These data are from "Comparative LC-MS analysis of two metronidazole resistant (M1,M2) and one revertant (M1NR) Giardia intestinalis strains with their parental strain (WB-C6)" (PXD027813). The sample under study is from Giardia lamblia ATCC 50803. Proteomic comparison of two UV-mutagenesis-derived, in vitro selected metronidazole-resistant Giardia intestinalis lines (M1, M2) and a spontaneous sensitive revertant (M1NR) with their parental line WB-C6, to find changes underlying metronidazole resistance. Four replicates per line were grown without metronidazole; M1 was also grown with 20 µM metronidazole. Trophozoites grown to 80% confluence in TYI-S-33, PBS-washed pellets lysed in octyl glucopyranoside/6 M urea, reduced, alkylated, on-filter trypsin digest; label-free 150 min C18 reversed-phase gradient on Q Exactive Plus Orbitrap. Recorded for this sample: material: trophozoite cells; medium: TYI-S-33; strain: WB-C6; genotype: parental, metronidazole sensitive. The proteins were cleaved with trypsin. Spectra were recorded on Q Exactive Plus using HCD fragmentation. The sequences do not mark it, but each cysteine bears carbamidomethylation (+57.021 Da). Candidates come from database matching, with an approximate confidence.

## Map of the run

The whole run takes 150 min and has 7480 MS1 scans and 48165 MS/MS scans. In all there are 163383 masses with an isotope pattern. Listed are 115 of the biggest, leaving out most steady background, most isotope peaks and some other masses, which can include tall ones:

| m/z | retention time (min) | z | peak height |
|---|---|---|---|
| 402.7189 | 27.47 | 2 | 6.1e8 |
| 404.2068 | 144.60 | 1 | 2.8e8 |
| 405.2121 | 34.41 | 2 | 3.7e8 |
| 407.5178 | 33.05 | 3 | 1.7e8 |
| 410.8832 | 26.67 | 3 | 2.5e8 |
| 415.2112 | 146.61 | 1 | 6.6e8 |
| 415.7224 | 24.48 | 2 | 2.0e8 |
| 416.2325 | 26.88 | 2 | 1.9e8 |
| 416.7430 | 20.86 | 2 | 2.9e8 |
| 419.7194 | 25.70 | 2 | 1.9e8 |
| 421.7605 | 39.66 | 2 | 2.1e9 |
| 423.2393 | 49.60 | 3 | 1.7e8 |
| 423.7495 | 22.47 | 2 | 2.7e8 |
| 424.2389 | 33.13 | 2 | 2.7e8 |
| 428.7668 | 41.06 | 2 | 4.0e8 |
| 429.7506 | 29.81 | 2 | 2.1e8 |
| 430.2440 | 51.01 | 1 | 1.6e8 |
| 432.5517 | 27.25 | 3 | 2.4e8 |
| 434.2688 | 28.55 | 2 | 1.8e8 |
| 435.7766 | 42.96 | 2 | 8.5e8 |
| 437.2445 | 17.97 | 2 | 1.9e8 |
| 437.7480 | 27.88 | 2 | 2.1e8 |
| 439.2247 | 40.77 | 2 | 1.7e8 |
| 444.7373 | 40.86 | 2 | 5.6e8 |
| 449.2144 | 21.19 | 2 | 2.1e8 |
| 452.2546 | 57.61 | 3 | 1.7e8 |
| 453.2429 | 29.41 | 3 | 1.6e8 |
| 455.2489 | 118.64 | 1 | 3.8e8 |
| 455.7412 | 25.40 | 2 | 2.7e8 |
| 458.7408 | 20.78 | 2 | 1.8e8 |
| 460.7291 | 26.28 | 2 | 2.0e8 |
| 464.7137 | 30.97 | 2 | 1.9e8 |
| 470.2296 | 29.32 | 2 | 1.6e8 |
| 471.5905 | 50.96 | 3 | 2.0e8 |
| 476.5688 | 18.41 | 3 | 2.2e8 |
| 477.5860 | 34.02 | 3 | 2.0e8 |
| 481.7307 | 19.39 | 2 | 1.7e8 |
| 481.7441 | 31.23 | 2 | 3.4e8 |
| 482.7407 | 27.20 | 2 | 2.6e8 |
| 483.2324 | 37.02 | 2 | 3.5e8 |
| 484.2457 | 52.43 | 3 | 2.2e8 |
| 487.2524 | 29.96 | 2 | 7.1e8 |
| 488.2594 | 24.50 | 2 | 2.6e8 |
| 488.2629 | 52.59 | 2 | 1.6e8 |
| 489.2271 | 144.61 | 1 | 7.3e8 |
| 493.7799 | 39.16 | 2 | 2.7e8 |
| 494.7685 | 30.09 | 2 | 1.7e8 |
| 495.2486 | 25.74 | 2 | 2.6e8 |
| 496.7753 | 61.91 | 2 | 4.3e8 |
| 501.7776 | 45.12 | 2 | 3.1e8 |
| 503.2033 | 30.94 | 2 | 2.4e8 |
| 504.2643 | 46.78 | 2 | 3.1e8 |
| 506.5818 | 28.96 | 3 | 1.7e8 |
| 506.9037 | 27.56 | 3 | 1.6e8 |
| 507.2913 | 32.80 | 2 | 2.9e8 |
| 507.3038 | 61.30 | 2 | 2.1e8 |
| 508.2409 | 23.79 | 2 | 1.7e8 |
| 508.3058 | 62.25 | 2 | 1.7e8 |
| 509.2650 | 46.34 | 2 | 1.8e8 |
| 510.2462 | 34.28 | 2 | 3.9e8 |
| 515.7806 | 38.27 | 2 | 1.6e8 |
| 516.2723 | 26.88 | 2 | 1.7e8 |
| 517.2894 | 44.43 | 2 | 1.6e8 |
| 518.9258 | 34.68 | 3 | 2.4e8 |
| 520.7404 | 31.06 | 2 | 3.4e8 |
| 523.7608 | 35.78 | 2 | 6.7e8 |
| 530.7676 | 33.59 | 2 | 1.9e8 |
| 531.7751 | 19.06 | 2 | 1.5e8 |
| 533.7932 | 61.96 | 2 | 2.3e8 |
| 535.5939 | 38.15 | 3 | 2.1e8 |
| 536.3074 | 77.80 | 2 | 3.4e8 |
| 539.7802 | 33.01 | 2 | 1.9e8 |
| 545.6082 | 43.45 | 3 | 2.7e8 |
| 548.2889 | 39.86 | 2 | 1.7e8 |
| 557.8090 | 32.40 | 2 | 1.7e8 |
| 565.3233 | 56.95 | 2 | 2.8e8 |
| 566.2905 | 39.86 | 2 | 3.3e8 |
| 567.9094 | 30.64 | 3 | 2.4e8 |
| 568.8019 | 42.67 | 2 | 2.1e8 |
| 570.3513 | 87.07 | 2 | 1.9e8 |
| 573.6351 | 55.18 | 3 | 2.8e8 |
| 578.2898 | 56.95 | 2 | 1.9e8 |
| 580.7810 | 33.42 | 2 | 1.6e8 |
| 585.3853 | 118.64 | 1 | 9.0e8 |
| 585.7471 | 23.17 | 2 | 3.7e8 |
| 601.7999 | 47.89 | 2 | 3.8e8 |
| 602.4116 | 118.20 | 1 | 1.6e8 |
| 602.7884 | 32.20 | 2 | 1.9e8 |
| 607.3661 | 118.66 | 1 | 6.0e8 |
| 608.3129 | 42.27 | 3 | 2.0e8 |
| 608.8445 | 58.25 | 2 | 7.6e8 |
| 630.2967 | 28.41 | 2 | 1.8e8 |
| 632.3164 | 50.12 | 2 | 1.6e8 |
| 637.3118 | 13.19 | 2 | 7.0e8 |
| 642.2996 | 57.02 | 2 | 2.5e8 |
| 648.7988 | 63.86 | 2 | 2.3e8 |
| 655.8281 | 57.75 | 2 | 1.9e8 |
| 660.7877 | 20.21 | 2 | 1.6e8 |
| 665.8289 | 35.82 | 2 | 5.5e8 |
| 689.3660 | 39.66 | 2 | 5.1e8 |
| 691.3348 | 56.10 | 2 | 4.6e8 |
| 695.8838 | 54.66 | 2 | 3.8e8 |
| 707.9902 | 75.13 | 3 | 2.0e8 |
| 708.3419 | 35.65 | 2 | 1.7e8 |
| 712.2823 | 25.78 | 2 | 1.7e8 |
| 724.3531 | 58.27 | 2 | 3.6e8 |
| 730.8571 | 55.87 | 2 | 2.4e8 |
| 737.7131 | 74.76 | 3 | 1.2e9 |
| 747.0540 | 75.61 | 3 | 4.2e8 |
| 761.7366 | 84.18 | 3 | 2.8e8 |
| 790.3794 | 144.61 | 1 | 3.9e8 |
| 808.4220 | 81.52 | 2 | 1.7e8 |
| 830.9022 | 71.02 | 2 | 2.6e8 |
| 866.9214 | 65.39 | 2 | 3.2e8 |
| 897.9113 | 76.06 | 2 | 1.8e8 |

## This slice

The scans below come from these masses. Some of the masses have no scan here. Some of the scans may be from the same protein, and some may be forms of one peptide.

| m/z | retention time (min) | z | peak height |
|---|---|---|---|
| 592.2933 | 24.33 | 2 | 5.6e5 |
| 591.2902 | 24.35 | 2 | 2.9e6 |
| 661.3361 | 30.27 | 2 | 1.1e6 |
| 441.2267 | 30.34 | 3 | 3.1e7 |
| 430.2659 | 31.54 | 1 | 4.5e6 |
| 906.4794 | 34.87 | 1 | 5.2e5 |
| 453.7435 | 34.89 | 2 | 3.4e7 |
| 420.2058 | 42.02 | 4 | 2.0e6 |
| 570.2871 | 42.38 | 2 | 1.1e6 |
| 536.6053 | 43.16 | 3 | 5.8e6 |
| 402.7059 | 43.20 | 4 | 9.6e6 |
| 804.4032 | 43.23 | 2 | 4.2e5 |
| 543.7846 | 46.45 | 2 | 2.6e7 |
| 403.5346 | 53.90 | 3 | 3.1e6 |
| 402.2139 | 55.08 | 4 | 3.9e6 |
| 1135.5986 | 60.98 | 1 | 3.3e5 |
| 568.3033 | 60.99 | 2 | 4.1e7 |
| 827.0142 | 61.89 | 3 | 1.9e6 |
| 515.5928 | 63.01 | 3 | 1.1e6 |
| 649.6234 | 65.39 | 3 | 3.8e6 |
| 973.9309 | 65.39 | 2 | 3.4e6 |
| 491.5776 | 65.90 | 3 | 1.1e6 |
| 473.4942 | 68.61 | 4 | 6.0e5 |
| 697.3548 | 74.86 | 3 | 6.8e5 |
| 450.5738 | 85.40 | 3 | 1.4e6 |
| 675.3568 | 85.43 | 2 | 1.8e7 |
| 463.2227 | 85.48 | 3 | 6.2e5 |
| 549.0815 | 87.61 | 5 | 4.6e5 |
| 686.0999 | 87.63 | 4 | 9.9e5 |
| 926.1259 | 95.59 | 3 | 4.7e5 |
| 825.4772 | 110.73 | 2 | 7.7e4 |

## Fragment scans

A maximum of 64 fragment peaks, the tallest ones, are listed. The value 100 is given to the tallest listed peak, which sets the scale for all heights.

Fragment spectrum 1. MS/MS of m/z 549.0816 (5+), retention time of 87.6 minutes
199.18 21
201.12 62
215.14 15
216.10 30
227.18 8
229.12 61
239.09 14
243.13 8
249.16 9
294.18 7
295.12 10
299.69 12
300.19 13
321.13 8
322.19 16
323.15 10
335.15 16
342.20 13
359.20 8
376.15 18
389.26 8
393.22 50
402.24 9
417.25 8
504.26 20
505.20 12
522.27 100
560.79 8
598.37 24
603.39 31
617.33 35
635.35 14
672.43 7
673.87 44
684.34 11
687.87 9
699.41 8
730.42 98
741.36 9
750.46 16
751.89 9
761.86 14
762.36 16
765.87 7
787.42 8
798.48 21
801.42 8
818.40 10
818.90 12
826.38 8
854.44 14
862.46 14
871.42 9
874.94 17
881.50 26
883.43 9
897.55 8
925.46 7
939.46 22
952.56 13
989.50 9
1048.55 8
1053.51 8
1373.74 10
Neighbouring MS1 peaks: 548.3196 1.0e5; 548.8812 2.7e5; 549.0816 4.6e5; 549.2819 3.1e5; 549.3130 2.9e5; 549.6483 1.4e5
Leading candidate: VELIDYEHLRPHVPYDEIEAFR via the M+1 peak
Confidence in the match: high
Matched peaks: 201.12: a2; 229.12: b2; 322.19: y2; 342.20: b3; 376.15: int(PYD); 393.22: y3; 504.26: y4-H2O; 505.20: int(PYDE); 522.27: y4; 635.35: y5; 751.89: b12^2; 801.42: b13^2; 1053.51: b17^2

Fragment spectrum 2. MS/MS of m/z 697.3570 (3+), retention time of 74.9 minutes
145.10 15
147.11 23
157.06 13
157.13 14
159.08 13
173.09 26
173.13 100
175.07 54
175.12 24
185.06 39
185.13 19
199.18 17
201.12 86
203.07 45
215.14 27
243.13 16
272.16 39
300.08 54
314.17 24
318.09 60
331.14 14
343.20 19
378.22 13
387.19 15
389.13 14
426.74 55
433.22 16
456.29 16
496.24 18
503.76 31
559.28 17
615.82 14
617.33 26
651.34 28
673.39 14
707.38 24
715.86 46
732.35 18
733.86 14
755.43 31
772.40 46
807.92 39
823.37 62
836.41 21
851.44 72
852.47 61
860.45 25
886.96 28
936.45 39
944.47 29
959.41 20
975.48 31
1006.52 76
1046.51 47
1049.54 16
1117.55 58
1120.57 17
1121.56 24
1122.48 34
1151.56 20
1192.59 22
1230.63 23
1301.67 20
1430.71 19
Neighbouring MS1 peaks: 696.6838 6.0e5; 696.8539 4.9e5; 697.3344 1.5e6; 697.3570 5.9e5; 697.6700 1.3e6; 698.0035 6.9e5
Leading candidate: unassigned

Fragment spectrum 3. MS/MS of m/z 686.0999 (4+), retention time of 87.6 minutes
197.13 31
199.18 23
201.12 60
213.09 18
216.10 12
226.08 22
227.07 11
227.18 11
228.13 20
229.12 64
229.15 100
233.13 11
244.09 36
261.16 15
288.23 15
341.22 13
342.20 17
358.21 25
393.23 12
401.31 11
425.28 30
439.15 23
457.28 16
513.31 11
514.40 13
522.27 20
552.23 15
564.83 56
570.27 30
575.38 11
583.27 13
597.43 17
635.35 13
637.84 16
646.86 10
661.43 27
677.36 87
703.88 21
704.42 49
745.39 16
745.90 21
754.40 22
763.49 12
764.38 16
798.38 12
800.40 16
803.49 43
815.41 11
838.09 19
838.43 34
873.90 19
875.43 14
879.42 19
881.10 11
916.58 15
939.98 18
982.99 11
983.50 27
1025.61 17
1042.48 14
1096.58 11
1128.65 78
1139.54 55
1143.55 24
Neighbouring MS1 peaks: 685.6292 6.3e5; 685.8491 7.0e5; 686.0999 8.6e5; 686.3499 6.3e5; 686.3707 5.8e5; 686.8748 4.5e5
Leading candidate: VELIDYEHLRPHVPYDEIEAFR via the M+1 peak
Confidence in the match: very high
Matched peaks: 201.12: a2; 229.12: b2; 342.20: b3; 393.23: y3; 522.27: y4; 570.27: y9^2; 635.35: y5; 800.40: y19^3; 838.09: y20^3; 838.43: y20^3 M+1; 879.42: y7; 881.10: y21^3; 939.98: y15^2; 1042.48: y8; 1139.54: y9; 1143.55: y18^2

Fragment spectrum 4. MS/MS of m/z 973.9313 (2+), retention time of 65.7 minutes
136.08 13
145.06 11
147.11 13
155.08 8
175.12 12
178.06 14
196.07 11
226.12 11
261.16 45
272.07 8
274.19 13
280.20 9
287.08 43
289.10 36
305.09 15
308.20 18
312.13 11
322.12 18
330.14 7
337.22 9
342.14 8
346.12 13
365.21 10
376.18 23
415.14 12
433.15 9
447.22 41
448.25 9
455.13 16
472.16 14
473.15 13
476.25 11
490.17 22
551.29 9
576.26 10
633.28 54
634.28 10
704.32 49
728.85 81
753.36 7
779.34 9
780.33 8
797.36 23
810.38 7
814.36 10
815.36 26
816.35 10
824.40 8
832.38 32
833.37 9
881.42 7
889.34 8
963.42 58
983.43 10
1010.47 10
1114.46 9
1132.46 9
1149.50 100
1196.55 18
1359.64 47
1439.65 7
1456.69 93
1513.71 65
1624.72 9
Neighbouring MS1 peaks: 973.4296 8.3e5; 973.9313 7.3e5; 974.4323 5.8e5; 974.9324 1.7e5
Leading candidate: GSCQGPPIWMQAGEADNK via the M+1 peak
Confidence in the match: very high
Matched peaks: 145.06: b2; 147.11: y1; 155.08: int(GP); 261.16: y2; 287.08: b3-H2O; 289.10: int(CQ); 305.09: b3; 308.20: int(PPI); 346.12: int(CQG); 365.21: int(GPPI); 376.18: y3; 415.14: b4-H2O; 433.15: b4; 447.22: y4; 472.16: b5-H2O; 473.15: b5-NH3; 490.17: b5; 576.26: y5; 633.28: y6; 704.32: y7; 728.85: y13^2; 779.34: b8-H2O; 780.33: b8-NH3; 797.36: b8; 814.36: y8-H2O; 815.36: y8-NH3; 832.38: y8; 963.42: y9; 983.43: b9; 1132.46: y10-NH3; 1149.50: y10; 1359.64: y12; 1439.65: y13-NH3; 1456.69: y13; 1513.71: y14; 1624.72: y15-NH3

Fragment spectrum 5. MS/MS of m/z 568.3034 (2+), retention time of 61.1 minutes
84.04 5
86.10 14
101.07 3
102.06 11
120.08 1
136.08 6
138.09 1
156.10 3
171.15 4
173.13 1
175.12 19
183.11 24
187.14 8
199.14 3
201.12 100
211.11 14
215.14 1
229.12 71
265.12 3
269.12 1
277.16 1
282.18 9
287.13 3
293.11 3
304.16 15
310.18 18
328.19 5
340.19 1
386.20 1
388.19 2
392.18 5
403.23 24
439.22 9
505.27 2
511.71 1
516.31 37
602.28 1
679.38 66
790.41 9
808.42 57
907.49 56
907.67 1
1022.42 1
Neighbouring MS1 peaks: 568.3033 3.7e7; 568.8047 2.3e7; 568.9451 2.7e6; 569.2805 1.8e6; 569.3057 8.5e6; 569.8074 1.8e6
Leading candidate: EVVEYLVER
Confidence in the match: very high
Matched peaks: 84.04: E-H2O immonium; 86.10: L/I immonium; 102.06: a1; 136.08: Y immonium; 171.15: int(VV-CO); 175.12: y1; 199.14: int(VV); 201.12: a2; 211.11: b2-H2O; 229.12: b2; 265.12: int(EY-CO); 277.16: int(YL); 287.13: y2-NH3; 293.11: int(EY); 304.16: y2; 310.18: b3-H2O; 328.19: b3; 340.19: y5^2; 386.20: y3-NH3; 392.18: int(VEY); 403.23: y3; 439.22: b4-H2O; 505.27: int(VEYL); 516.31: y4; 602.28: b5-H2O; 679.38: y5; 790.41: y6-H2O; 808.42: y6; 907.49: y7

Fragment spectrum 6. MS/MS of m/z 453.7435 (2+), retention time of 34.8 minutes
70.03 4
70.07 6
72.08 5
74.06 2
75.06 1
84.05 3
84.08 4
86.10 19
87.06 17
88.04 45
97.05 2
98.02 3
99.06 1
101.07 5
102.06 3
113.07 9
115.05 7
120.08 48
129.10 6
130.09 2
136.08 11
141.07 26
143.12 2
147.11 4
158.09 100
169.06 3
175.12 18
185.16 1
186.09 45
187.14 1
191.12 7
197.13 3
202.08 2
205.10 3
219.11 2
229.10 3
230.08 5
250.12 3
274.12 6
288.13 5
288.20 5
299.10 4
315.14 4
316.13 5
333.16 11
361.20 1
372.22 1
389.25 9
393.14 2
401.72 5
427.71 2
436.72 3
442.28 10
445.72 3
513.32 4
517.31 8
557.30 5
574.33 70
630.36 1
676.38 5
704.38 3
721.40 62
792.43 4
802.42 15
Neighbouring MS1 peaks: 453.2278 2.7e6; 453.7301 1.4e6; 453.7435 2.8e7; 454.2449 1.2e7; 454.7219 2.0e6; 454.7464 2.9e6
Leading candidate: NAFGQTLR
Confidence in the match: very high
Matched peaks: 74.06: T immonium; 84.05: Q-NH3 immonium; 86.10: L/I immonium; 87.06: a1; 101.07: Q immonium; 120.08: F immonium; 158.09: a2; 169.06: b2-NH3; 175.12: y1; 186.09: b2; 191.12: int(AF-CO); 205.10: int(FG); 219.11: int(AF); 288.20: y2; 315.14: b3-H2O; 316.13: b3-NH3; 333.16: b3; 361.20: y6^2; 372.22: y3-NH3; 389.25: y3; 517.31: y4; 557.30: y5-NH3; 574.33: y5; 704.38: y6-NH3; 721.40: y6; 792.43: y7

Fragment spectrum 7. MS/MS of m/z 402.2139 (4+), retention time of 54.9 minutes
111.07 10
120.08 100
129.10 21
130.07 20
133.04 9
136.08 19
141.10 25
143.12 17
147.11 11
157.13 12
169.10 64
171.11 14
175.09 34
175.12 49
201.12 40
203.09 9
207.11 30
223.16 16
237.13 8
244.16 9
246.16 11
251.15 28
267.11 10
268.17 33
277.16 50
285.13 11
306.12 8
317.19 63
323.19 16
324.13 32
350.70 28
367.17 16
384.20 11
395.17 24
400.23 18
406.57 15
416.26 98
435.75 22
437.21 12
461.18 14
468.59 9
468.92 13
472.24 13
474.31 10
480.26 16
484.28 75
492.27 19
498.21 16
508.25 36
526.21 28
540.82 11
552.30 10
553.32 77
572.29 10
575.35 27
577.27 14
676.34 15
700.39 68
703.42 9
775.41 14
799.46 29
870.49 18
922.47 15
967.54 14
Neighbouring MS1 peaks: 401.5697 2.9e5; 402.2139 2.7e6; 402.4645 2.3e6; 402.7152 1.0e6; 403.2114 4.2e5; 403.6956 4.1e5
Leading candidate: MAGEHLPAVFHVAAR
Confidence in the match: very high
Matched peaks: 120.08: F immonium; 141.10: int(PA-CO); 143.12: int(AV-CO); 169.10: int(PA); 171.11: int(AV); 175.09: a2; 175.12: y1; 203.09: b2; 223.16: int(HL-CO); 237.13: int(HV); 246.16: y2; 251.15: int(HL); 267.11: int(EH); 268.17: int(PAV); 277.16: y5^2; 285.13: int(FH); 306.12: int(GEH-H2O); 317.19: y3; 323.19: y9^3; 324.13: int(GEH); 350.70: y6^2; 384.20: int(VFH); 395.17: int(AGEH); 400.23: y7^2; 406.57: y11^3; 416.26: y4; 435.75: y8^2; 437.21: int(GEHL); 468.59: y13^3; 468.92: y13^3 M+1; 484.28: y9^2; 492.27: y14^3; 498.21: a5; 526.21: b5; 540.82: y10^2; 552.30: int(PAVFH); 553.32: y5; 700.39: y6; 799.46: y7; 870.49: y8; 967.54: y9

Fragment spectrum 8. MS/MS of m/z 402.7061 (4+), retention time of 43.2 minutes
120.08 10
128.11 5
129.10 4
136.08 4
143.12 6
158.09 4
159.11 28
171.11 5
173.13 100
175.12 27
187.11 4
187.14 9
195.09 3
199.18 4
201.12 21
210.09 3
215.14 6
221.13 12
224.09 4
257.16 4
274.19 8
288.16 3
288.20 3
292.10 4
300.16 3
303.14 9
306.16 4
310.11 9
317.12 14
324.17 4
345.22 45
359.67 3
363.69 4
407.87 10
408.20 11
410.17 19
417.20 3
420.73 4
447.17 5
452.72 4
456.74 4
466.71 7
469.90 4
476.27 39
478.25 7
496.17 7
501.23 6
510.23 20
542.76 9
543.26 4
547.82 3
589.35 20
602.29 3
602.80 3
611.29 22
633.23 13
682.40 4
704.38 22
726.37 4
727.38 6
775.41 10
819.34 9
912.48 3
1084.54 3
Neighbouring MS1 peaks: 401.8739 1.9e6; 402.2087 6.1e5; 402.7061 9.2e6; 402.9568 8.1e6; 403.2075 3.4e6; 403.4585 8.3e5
Leading candidate: SLSVHGDHADIMAVR
Confidence in the match: very high
Matched peaks: 143.12: int(AV-CO); 158.09: y1-NH3; 159.11: int(SV-CO); 171.11: int(AV); 173.13: a2; 175.12: y1; 187.11: int(SV); 195.09: int(HG); 201.12: b2; 257.16: y2-NH3; 274.19: y2; 288.16: b3; 300.16: int(ADI); 306.16: int(SVH-H2O); 310.11: int(HGD); 324.17: int(SVH); 345.22: y3; 407.87: y11^3; 408.20: y11^3 M+1; 417.20: b8^2; 447.17: int(HGDH); 452.72: b9^2; 456.74: y8^2; 469.90: y13^3; 476.27: y4; 501.23: b10-H2O^2; 510.23: b10^2; 542.76: y10^2; 589.35: y5; 602.29: y11-H2O^2; 602.80: y11-H2O^2 M+1; 611.29: y11^2; 704.38: y6; 775.41: y7

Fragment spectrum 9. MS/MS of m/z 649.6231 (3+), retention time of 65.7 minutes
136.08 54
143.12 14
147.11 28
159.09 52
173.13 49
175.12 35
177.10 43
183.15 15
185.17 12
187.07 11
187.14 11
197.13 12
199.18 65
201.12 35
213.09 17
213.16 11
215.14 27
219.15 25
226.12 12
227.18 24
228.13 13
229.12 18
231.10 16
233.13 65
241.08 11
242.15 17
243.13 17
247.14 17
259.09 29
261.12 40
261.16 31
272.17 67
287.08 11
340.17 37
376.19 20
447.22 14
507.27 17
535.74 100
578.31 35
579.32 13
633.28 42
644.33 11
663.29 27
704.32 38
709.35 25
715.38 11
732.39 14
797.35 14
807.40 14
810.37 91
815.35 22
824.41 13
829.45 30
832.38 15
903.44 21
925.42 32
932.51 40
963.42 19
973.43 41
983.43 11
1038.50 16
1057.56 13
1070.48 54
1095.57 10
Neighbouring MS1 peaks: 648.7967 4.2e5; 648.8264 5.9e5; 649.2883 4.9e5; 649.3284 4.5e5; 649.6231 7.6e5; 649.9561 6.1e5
Leading candidate: GSCQGPPIWMQAGEADNK via the M+1 peak
Confidence in the match: very high
Matched peaks: 147.11: y1; 159.09: W immonium; 261.16: y2; 287.08: b3-H2O; 376.19: y3; 447.22: y4; 633.28: y6; 704.32: y7; 797.35: b8; 815.35: y8-NH3; 832.38: y8; 963.42: y9; 973.43: parent^2; 983.43: b9

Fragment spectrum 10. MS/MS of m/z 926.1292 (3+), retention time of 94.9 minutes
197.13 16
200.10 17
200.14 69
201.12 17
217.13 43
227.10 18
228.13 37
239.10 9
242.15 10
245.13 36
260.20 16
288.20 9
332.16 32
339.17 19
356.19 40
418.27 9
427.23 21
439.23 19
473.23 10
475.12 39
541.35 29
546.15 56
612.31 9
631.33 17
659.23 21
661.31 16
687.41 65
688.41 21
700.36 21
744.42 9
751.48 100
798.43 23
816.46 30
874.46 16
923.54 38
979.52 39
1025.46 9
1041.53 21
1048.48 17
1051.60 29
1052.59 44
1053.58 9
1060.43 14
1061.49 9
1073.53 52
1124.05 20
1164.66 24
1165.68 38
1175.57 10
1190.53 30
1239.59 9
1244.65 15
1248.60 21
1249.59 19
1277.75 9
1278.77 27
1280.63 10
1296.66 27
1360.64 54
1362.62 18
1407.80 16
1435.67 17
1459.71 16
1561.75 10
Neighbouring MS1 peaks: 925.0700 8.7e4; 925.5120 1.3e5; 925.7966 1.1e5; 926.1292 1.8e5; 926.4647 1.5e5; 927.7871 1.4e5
Leading candidate: NLQATTPLNNFTVGIEDDVTHM(ox)SLK via the M+2 peak
Confidence in the match: high
Matched peaks: 200.14: a2; 228.13: b2; 260.20: y2; 339.17: b3-NH3; 356.19: b3; 427.23: b4; 439.23: int(PLNN); 1041.53: y19-CH4SO^2; 1061.49: y9; 1073.53: y19^2; 1124.05: y20^2; 1190.53: y10; 1249.59: b23-NH3^2; 1360.64: y12; 1459.71: y13

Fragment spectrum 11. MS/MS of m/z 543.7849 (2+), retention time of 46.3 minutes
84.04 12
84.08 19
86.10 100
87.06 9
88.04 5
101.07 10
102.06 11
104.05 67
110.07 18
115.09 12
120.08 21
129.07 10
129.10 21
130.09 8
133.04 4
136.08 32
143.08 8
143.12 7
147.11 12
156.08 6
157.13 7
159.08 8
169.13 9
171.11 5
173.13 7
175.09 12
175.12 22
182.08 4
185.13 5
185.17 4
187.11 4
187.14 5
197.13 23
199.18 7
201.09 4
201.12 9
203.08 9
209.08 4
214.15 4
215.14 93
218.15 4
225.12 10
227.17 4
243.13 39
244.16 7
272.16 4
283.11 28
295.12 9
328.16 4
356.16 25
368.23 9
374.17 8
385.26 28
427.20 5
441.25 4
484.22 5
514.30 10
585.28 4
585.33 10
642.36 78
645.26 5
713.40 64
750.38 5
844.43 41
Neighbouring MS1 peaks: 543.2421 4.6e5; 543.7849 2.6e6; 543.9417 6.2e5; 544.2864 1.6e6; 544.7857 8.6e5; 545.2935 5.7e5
Leading candidate: EIMAGAEPLR
Confidence in the match: very high
Matched peaks: 84.04: E-H2O immonium; 86.10: L/I immonium; 101.07: int(AG-CO); 102.06: a1; 104.05: M immonium; 129.07: int(AG); 175.09: int(MA-CO); 175.12: y1; 201.09: int(AE); 203.08: int(MA); 215.14: a2; 225.12: b2-H2O; 243.13: b2; 356.16: b3-H2O; 368.23: y3-NH3; 374.17: b3; 385.26: y3; 427.20: b4-H2O; 484.22: b5-H2O; 514.30: y4; 585.33: y5; 642.36: y6; 713.40: y7; 844.43: y8

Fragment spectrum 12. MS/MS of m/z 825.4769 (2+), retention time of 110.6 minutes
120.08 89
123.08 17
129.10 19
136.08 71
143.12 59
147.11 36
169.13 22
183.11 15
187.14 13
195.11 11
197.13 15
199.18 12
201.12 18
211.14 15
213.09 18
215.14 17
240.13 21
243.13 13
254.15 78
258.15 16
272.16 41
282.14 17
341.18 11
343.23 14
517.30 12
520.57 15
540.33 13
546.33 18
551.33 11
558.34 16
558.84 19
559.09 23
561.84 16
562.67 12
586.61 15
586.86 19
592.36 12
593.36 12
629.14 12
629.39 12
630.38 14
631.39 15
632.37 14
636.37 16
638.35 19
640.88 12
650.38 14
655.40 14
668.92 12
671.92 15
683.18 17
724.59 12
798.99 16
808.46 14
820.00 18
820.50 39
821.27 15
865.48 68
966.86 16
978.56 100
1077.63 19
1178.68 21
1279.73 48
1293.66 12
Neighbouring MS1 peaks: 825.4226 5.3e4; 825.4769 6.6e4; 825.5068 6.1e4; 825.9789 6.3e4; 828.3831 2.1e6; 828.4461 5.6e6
Leading candidate: LSAVTTVIGGIFGLSSK
Confidence in the match: very high
Matched peaks: 120.08: F immonium; 129.10: y1-H2O; 147.11: y1; 183.11: b2-H2O; 201.12: b2; 240.13: int(SAV-H2O); 254.15: b3-H2O; 258.15: int(SAV); 272.16: b3; 638.35: y6; 808.46: y8; 865.48: y9; 978.56: y10; 1077.63: y11; 1178.68: y12; 1279.73: y13

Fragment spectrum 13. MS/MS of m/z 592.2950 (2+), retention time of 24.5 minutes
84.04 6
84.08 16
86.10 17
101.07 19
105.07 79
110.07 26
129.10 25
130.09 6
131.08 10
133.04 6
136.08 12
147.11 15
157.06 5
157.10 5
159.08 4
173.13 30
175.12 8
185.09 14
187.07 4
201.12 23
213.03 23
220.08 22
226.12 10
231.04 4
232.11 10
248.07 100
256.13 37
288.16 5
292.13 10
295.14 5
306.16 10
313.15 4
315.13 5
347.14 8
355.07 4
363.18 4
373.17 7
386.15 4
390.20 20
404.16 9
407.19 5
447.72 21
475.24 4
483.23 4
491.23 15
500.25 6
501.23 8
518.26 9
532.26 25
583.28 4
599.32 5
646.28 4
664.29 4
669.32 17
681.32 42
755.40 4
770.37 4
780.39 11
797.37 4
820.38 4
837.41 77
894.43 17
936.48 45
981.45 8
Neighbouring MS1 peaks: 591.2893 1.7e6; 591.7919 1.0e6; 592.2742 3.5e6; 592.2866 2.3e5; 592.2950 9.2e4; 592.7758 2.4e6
Leading candidate: SLSPQHPEMR via the M+2 peak
Confidence in the match: very high
Matched peaks: 84.04: E-H2O immonium; 86.10: L/I immonium; 101.07: Q immonium; 110.07: H immonium; 173.13: a2; 175.12: y1; 201.12: b2; 288.16: b3; 295.14: int(SPQ-H2O); 306.16: y2; 313.15: int(SPQ); 363.18: int(PQH); 447.72: y7^2; 491.23: y8^2; 532.26: y4; 669.32: y5; 797.37: y6; 894.43: y7; 981.45: y8

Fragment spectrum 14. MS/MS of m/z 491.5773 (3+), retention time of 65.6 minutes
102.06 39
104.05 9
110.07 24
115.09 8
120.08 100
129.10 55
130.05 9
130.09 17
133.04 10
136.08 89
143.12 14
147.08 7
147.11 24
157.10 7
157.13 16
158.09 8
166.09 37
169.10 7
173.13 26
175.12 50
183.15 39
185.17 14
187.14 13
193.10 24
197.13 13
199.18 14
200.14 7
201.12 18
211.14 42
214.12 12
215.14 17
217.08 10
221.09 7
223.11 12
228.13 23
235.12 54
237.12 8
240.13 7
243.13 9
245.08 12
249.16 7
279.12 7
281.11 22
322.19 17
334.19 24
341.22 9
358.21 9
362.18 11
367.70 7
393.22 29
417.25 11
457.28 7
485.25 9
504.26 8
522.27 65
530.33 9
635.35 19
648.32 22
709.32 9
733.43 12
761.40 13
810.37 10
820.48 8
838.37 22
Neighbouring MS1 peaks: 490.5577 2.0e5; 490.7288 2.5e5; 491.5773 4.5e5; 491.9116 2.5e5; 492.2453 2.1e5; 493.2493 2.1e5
Leading candidate: PHVPYDEIEAFR
Confidence in the match: very high
Matched peaks: 102.06: E immonium; 110.07: H immonium; 120.08: F immonium; 136.08: Y immonium; 158.09: y1-NH3; 175.12: y1; 197.13: int(VP); 215.14: int(EI-CO); 217.08: int(DE-CO); 235.12: b2; 243.13: int(EI); 245.08: int(DE); 322.19: y2; 334.19: b3; 393.22: y3; 504.26: y4-H2O; 522.27: y4; 635.35: y5; 810.37: a7; 838.37: b7

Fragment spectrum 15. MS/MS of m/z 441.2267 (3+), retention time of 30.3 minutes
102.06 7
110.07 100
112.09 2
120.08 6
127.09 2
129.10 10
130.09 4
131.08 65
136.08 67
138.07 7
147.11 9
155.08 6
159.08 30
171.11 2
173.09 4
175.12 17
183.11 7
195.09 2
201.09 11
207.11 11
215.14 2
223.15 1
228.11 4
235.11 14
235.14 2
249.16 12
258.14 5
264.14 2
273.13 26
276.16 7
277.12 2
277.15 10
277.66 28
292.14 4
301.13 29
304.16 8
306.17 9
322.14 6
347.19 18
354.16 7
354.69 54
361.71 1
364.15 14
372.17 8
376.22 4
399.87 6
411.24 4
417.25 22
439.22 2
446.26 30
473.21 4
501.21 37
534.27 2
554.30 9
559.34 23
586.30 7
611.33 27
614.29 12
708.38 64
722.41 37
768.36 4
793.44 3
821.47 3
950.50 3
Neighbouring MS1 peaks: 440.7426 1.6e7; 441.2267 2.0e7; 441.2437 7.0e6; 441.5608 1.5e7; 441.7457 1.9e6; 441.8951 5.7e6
Leading candidate: HYAEIPGHIER
Confidence in the match: very high
Matched peaks: 102.06: E immonium; 110.07: H immonium; 112.09: R-NH3 immonium; 127.09: int(PG-CO); 136.08: Y immonium; 155.08: int(PG); 173.09: int(AE-CO); 175.12: y1; 195.09: int(GH); 201.09: int(AE); 207.11: int(YA-CO); 235.11: int(YA); 273.13: a2; 277.66: y4^2; 292.14: int(PGH); 301.13: b2; 304.16: y2; 306.17: y5^2; 354.16: b3-H2O; 354.69: y6^2; 364.15: int(YAE); 372.17: b3; 411.24: y7^2; 417.25: y3; 473.21: a4; 501.21: b4; 534.27: int(PGHIE); 554.30: y4; 586.30: a5; 611.33: y5; 614.29: b5; 708.38: y6; 768.36: b7; 821.47: y7; 950.50: y8

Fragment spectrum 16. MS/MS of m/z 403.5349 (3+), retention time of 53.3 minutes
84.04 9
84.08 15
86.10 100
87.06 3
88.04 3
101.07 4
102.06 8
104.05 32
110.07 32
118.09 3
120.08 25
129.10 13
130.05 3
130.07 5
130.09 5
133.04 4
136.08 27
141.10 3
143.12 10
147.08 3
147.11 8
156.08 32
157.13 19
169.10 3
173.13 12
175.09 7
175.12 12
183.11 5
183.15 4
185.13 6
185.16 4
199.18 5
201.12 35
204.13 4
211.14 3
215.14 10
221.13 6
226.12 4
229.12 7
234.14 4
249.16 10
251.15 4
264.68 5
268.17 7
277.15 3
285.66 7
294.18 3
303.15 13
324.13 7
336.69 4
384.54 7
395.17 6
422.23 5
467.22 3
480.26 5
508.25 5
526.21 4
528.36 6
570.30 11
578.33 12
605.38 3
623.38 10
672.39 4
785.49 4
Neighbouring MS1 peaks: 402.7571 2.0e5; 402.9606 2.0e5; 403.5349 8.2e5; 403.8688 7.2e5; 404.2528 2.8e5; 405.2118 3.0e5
Leading candidate: MAGEHLPAVFH
Confidence in the match: very low
Matched peaks: 84.04: E-H2O immonium; 86.10: L/I immonium; 102.06: E immonium; 104.05: M immonium; 110.07: H immonium; 120.08: F immonium; 141.10: int(PA-CO); 156.08: y1; 169.10: int(PA); 175.09: a2; 183.15: int(LP-CO); 211.14: int(LP); 251.15: int(HL); 268.17: int(PAV); 285.66: y5^2; 303.15: y2; 324.13: int(GEH); 395.17: int(AGEH); 526.21: b5; 570.30: y5

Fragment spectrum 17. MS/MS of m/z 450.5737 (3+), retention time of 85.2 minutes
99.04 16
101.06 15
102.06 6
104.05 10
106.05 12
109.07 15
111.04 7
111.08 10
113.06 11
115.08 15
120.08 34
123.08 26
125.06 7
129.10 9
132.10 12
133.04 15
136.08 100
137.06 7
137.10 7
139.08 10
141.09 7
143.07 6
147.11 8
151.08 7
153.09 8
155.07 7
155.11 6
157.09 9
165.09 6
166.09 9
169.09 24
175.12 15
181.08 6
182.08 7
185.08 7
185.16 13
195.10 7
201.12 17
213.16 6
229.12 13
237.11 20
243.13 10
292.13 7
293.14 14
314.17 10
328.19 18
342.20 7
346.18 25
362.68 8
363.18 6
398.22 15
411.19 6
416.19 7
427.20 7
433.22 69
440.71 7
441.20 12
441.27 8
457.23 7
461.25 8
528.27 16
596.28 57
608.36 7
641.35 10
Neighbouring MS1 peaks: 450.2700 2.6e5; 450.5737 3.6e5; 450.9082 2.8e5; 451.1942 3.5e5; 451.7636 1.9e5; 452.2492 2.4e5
Leading candidate: LDVIEALYSGNR
Confidence in the match: very high
Matched peaks: 102.06: E immonium; 136.08: Y immonium; 175.12: y1; 201.12: a2; 229.12: b2; 314.17: int(IEA); 328.19: b3; 342.20: int(VIE); 346.18: y3; 416.19: y4-NH3; 433.22: y4; 441.27: b4; 457.23: int(DVIE); 596.28: y5; 641.35: b6

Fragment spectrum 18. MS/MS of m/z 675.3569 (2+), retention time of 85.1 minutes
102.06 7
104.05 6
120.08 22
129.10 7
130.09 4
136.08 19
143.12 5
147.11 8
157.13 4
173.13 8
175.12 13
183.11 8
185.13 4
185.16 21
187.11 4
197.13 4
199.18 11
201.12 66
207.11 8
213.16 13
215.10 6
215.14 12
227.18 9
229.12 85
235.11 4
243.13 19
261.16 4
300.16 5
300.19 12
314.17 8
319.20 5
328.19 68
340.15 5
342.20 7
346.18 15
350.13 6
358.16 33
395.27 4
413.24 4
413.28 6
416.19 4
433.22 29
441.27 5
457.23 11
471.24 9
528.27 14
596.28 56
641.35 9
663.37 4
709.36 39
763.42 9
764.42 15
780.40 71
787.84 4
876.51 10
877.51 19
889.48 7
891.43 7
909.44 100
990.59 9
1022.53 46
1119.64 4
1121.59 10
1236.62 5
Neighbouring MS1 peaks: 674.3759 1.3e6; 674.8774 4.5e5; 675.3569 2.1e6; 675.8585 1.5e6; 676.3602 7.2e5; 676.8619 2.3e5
The same neutral mass as scan 17, in a different charge state and at about the same time. The peaks in common include scan 17's b2, b3, b4, b6, y1, y3, y4 and y5.
Leading candidate: LDVIEALYSGNR
Confidence in the match: very high
Matched peaks: 102.06: E immonium; 136.08: Y immonium; 157.13: int(AL-CO); 175.12: y1; 185.13: int(AL); 185.16: int(VI-CO); 187.11: int(DV-CO); 201.12: a2; 213.16: int(VI); 215.10: int(DV); 215.14: int(IE-CO); 229.12: b2; 243.13: int(IE); 300.19: a3; 314.17: int(IEA); 328.19: b3; 342.20: int(VIE); 346.18: y3; 413.24: int(VIEA); 413.28: a4; 416.19: y4-NH3; 433.22: y4; 441.27: b4; 457.23: int(DVIE); 596.28: y5; 641.35: b6; 709.36: y6; 780.40: y7; 891.43: y8-H2O; 909.44: y8; 1022.53: y9; 1121.59: y10; 1236.62: y11
Probable co-eluting peptide: DLEIITTELTAK (2+), giving 147.11: y1; 319.20: y3; 358.16: b3; 471.24: b4; 763.42: y7; 876.51: y8

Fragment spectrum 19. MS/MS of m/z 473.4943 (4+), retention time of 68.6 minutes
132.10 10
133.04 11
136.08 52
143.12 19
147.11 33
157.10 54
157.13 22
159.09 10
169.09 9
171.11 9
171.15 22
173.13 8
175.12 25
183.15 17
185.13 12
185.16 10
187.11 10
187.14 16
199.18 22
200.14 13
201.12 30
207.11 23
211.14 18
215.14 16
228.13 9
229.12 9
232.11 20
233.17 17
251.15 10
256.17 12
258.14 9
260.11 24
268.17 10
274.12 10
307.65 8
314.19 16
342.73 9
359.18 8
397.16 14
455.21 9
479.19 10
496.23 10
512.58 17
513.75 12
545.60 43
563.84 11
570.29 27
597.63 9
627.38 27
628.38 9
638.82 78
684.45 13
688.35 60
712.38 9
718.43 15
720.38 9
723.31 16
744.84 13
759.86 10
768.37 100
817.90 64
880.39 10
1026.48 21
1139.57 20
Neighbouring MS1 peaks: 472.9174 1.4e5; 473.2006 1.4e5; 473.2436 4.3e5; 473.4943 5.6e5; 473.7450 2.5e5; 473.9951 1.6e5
Leading candidate: VGVVCVHLFRPFCGDK via the M+1 peak
Confidence in the match: very high
Matched peaks: 133.04: C(cam) immonium; 147.11: y1; 157.10: b2; 232.11: int(VC-CO); 251.15: int(HL); 256.17: b3; 260.11: int(VC); 359.18: int(VVC); 397.16: int(CVH); 479.19: y4; 496.23: int(VCVH); 512.58: y12^3; 513.75: y8^2; 545.60: y13^3; 570.29: y9^2; 597.63: y15^3; 638.82: y10^2; 688.35: y11^2; 723.31: y6; 759.86: y12-NH3^2; 768.37: y12^2; 817.90: y13^2; 1026.48: y8; 1139.57: y9

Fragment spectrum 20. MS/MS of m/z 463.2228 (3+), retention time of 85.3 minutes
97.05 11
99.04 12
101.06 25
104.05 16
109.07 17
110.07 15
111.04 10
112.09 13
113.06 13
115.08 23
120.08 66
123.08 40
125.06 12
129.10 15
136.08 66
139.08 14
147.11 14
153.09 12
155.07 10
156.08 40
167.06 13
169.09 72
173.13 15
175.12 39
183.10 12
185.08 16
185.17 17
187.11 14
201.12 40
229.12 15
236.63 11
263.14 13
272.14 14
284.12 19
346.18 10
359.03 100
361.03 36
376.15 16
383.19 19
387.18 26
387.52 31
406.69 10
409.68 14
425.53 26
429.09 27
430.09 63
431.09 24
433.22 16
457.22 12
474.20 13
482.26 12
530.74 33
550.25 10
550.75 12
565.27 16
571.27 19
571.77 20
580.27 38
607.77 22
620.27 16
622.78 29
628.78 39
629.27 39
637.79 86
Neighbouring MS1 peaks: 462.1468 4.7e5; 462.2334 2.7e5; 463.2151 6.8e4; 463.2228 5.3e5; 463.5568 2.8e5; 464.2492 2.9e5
Against scan 17, the neutral mass is about 37.95 Da heavier. Recurring here: that scan's b2, y1, y3 and y4.
Leading candidate: LDVIEALYSGNR and a calcium ion in place of two protons (+37.947 Da), position not fixed by the fragments
Confidence in the match: high
Matched peaks: 112.09: R-NH3 immonium; 136.08: Y immonium; 175.12: y1; 201.12: a2; 229.12: b2; 272.14: y2-NH3; 346.18: y3; 387.18: y10^3; 387.52: y10^3 M+1; 425.53: y11^3; 433.22: y4; 457.22: parent-H2O^3; 474.20: y8^2; 530.74: y9^2; 571.27: y10-H2O^2; 571.77: y10-H2O^2 M+1; 580.27: y10^2; 628.78: y11-H2O^2; 629.27: y11-NH3^2; 637.79: y11^2

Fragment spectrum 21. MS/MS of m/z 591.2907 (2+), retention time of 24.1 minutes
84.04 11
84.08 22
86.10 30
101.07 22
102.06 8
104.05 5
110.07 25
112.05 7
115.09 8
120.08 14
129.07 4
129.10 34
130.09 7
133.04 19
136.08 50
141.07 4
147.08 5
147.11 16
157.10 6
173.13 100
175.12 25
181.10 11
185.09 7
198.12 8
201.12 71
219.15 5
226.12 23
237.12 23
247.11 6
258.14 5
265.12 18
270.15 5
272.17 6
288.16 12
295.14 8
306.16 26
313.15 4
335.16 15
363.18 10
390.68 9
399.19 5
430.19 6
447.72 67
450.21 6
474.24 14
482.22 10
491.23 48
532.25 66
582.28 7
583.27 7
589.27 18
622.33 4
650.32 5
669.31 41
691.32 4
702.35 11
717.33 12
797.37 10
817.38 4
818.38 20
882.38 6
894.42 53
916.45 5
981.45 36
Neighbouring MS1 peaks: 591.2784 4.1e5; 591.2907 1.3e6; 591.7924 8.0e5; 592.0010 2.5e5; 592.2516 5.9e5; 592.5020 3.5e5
Leading candidate: SLSPQHPEMR
Confidence in the match: very high
Matched peaks: 84.04: E-H2O immonium; 86.10: L/I immonium; 101.07: Q immonium; 102.06: E immonium; 104.05: M immonium; 110.07: H immonium; 157.10: int(SP-CO); 173.13: a2; 175.12: y1; 185.09: int(SP); 198.12: int(PQ-CO); 201.12: b2; 226.12: int(PQ); 270.15: b3-H2O; 288.16: b3; 295.14: int(SPQ-H2O); 306.16: y2; 313.15: int(SPQ); 335.16: y5^2; 363.18: int(PQH); 390.68: y6-NH3^2; 399.19: y6^2; 447.72: y7^2; 450.21: int(SPQH); 482.22: y8-H2O^2; 491.23: y8^2; 532.25: y4; 582.28: parent-H2O^2; 589.27: int(PQHPE); 622.33: a6; 650.32: b6; 669.31: y5; 797.37: y6; 894.42: y7; 981.45: y8

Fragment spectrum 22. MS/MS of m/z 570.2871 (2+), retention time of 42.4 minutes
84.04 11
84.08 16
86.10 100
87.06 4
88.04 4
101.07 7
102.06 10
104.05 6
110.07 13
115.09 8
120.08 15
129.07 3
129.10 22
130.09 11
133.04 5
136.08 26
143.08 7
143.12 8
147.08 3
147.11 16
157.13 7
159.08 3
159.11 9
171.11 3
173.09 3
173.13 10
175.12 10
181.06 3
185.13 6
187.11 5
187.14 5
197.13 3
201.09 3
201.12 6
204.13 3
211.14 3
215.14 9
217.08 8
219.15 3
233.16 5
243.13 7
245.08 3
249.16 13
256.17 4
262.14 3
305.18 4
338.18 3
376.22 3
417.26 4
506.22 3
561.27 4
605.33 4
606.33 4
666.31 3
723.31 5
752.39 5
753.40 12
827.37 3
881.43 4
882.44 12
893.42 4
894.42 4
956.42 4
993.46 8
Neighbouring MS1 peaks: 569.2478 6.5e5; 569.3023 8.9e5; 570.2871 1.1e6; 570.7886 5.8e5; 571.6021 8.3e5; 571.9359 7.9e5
Leading candidate: LFRPFCGDK
Confidence in the match: very low
Matched peaks: 84.08: K-NH3 immonium; 86.10: L/I immonium; 88.04: D immonium; 120.08: F immonium; 129.10: y1-H2O; 130.09: y1-NH3; 133.04: C(cam) immonium; 147.11: y1; 233.16: a2; 262.14: y2; 417.26: b3; 723.31: y6; 993.46: b8

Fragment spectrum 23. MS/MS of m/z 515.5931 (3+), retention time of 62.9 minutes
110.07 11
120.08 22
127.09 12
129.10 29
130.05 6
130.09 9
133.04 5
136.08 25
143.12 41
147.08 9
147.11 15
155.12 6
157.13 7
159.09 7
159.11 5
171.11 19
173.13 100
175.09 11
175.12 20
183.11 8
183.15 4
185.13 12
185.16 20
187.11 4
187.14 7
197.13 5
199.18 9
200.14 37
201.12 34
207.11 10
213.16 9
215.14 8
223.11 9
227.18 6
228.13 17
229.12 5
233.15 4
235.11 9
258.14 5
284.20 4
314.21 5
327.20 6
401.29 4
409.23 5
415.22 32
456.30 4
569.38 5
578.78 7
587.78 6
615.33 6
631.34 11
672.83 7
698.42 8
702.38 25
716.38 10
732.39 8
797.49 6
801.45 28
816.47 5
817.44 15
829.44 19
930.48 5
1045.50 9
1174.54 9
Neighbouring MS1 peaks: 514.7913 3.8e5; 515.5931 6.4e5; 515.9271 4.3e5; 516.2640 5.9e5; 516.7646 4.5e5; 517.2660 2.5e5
Leading candidate: TVGIEDDVTHMSLK
Confidence in the match: very high
Matched peaks: 110.07: H immonium; 129.10: y1-H2O; 130.09: y1-NH3; 147.11: y1; 173.13: a2; 183.11: b2-H2O; 201.12: b2; 258.14: b3; 578.78: y10-H2O^2; 587.78: y10^2; 615.33: y5; 672.83: y12^2; 716.38: y6; 930.48: y8; 1045.50: y9; 1174.54: y10

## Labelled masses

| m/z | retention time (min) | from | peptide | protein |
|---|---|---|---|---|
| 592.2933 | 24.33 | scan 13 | SLSPQHPEMR via the M+2 peak | Pyruvate-flavodoxin oxidoreductase (A8B852) |
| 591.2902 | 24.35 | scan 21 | SLSPQHPEMR | Pyruvate-flavodoxin oxidoreductase (A8B852) |
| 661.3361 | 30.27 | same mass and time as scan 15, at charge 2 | HYAEIPGHIER | Pyruvate-flavodoxin oxidoreductase (A8B852) |
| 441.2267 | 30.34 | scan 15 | HYAEIPGHIER | Pyruvate-flavodoxin oxidoreductase (A8B852) |
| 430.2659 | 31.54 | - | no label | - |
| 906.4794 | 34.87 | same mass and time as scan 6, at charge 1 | NAFGQTLR | Pyruvate-flavodoxin oxidoreductase (A8B852) |
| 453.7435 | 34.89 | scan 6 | NAFGQTLR | Pyruvate-flavodoxin oxidoreductase (A8B852) |
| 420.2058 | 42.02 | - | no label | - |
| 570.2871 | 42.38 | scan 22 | LFRPFCGDK (only a guess) | Pyruvate-flavodoxin oxidoreductase (A8B852), if the peptide is right |
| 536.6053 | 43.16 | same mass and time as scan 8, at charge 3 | SLSVHGDHADIMAVR | Pyruvate-flavodoxin oxidoreductase (A8B852) |
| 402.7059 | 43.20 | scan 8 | SLSVHGDHADIMAVR | Pyruvate-flavodoxin oxidoreductase (A8B852) |
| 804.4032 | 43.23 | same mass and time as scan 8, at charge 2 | SLSVHGDHADIMAVR | Pyruvate-flavodoxin oxidoreductase (A8B852) |
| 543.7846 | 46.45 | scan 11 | EIMAGAEPLR | Pyruvate-flavodoxin oxidoreductase (A8B852) |
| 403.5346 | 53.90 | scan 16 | MAGEHLPAVFH (only a guess) | Pyruvate-flavodoxin oxidoreductase (A8B852), if the peptide is right |
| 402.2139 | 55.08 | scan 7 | MAGEHLPAVFHVAAR | Pyruvate-flavodoxin oxidoreductase (A8B852) |
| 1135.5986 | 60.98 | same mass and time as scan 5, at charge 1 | EVVEYLVER | Pyruvate-flavodoxin oxidoreductase (A8B852) |
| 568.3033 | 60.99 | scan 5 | EVVEYLVER | Pyruvate-flavodoxin oxidoreductase (A8B852) |
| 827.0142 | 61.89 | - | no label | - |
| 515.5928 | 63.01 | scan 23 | TVGIEDDVTHMSLK | Pyruvate-flavodoxin oxidoreductase (A8B852) |
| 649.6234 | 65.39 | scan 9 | GSCQGPPIWMQAGEADNK via the M+1 peak | Pyruvate-flavodoxin oxidoreductase (A8B852) |
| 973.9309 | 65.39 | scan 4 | GSCQGPPIWMQAGEADNK via the M+1 peak | Pyruvate-flavodoxin oxidoreductase (A8B852) |
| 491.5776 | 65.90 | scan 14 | PHVPYDEIEAFR | Pyruvate-flavodoxin oxidoreductase (A8B852) |
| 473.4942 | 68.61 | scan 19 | VGVVCVHLFRPFCGDK via the M+1 peak | Pyruvate-flavodoxin oxidoreductase (A8B852) |
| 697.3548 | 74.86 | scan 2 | no label | - |
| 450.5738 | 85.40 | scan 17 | LDVIEALYSGNR | Pyruvate-flavodoxin oxidoreductase (A8B852) |
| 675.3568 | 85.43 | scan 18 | LDVIEALYSGNR | Pyruvate-flavodoxin oxidoreductase (A8B852) |
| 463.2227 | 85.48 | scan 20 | LDVIEALYSGNR with a calcium ion in place of two protons (+37.947 Da) (unlocalised) | Pyruvate-flavodoxin oxidoreductase (A8B852) |
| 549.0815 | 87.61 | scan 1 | VELIDYEHLRPHVPYDEIEAFR via the M+1 peak | Pyruvate-flavodoxin oxidoreductase (A8B852) |
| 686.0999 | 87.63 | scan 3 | VELIDYEHLRPHVPYDEIEAFR via the M+1 peak | Pyruvate-flavodoxin oxidoreductase (A8B852) |
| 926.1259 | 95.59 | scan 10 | NLQATTPLNNFTVGIEDDVTHM(ox)SLK via the M+2 peak | Pyruvate-flavodoxin oxidoreductase (A8B852) |
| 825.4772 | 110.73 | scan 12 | LSAVTTVIGGIFGLSSK | Pyruvate-flavodoxin oxidoreductase (A8B852) |

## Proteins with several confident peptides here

- Scans 1, 3, 4, 5, 6, 7, 8, 9, 10, 11, 12, 13, 14, 15, 17, 18, 19, 20, 21 and 23: 15 peptides of Pyruvate-flavodoxin oxidoreductase (GL50803_0017063, A8B852). These scans cover residues 50-57, 100-114, 120-134, 183-204, 207-245, 285-293, 297-312, 332-370 and 383-407 of its 1199 residues. Scans 16 and 22 may belong here too.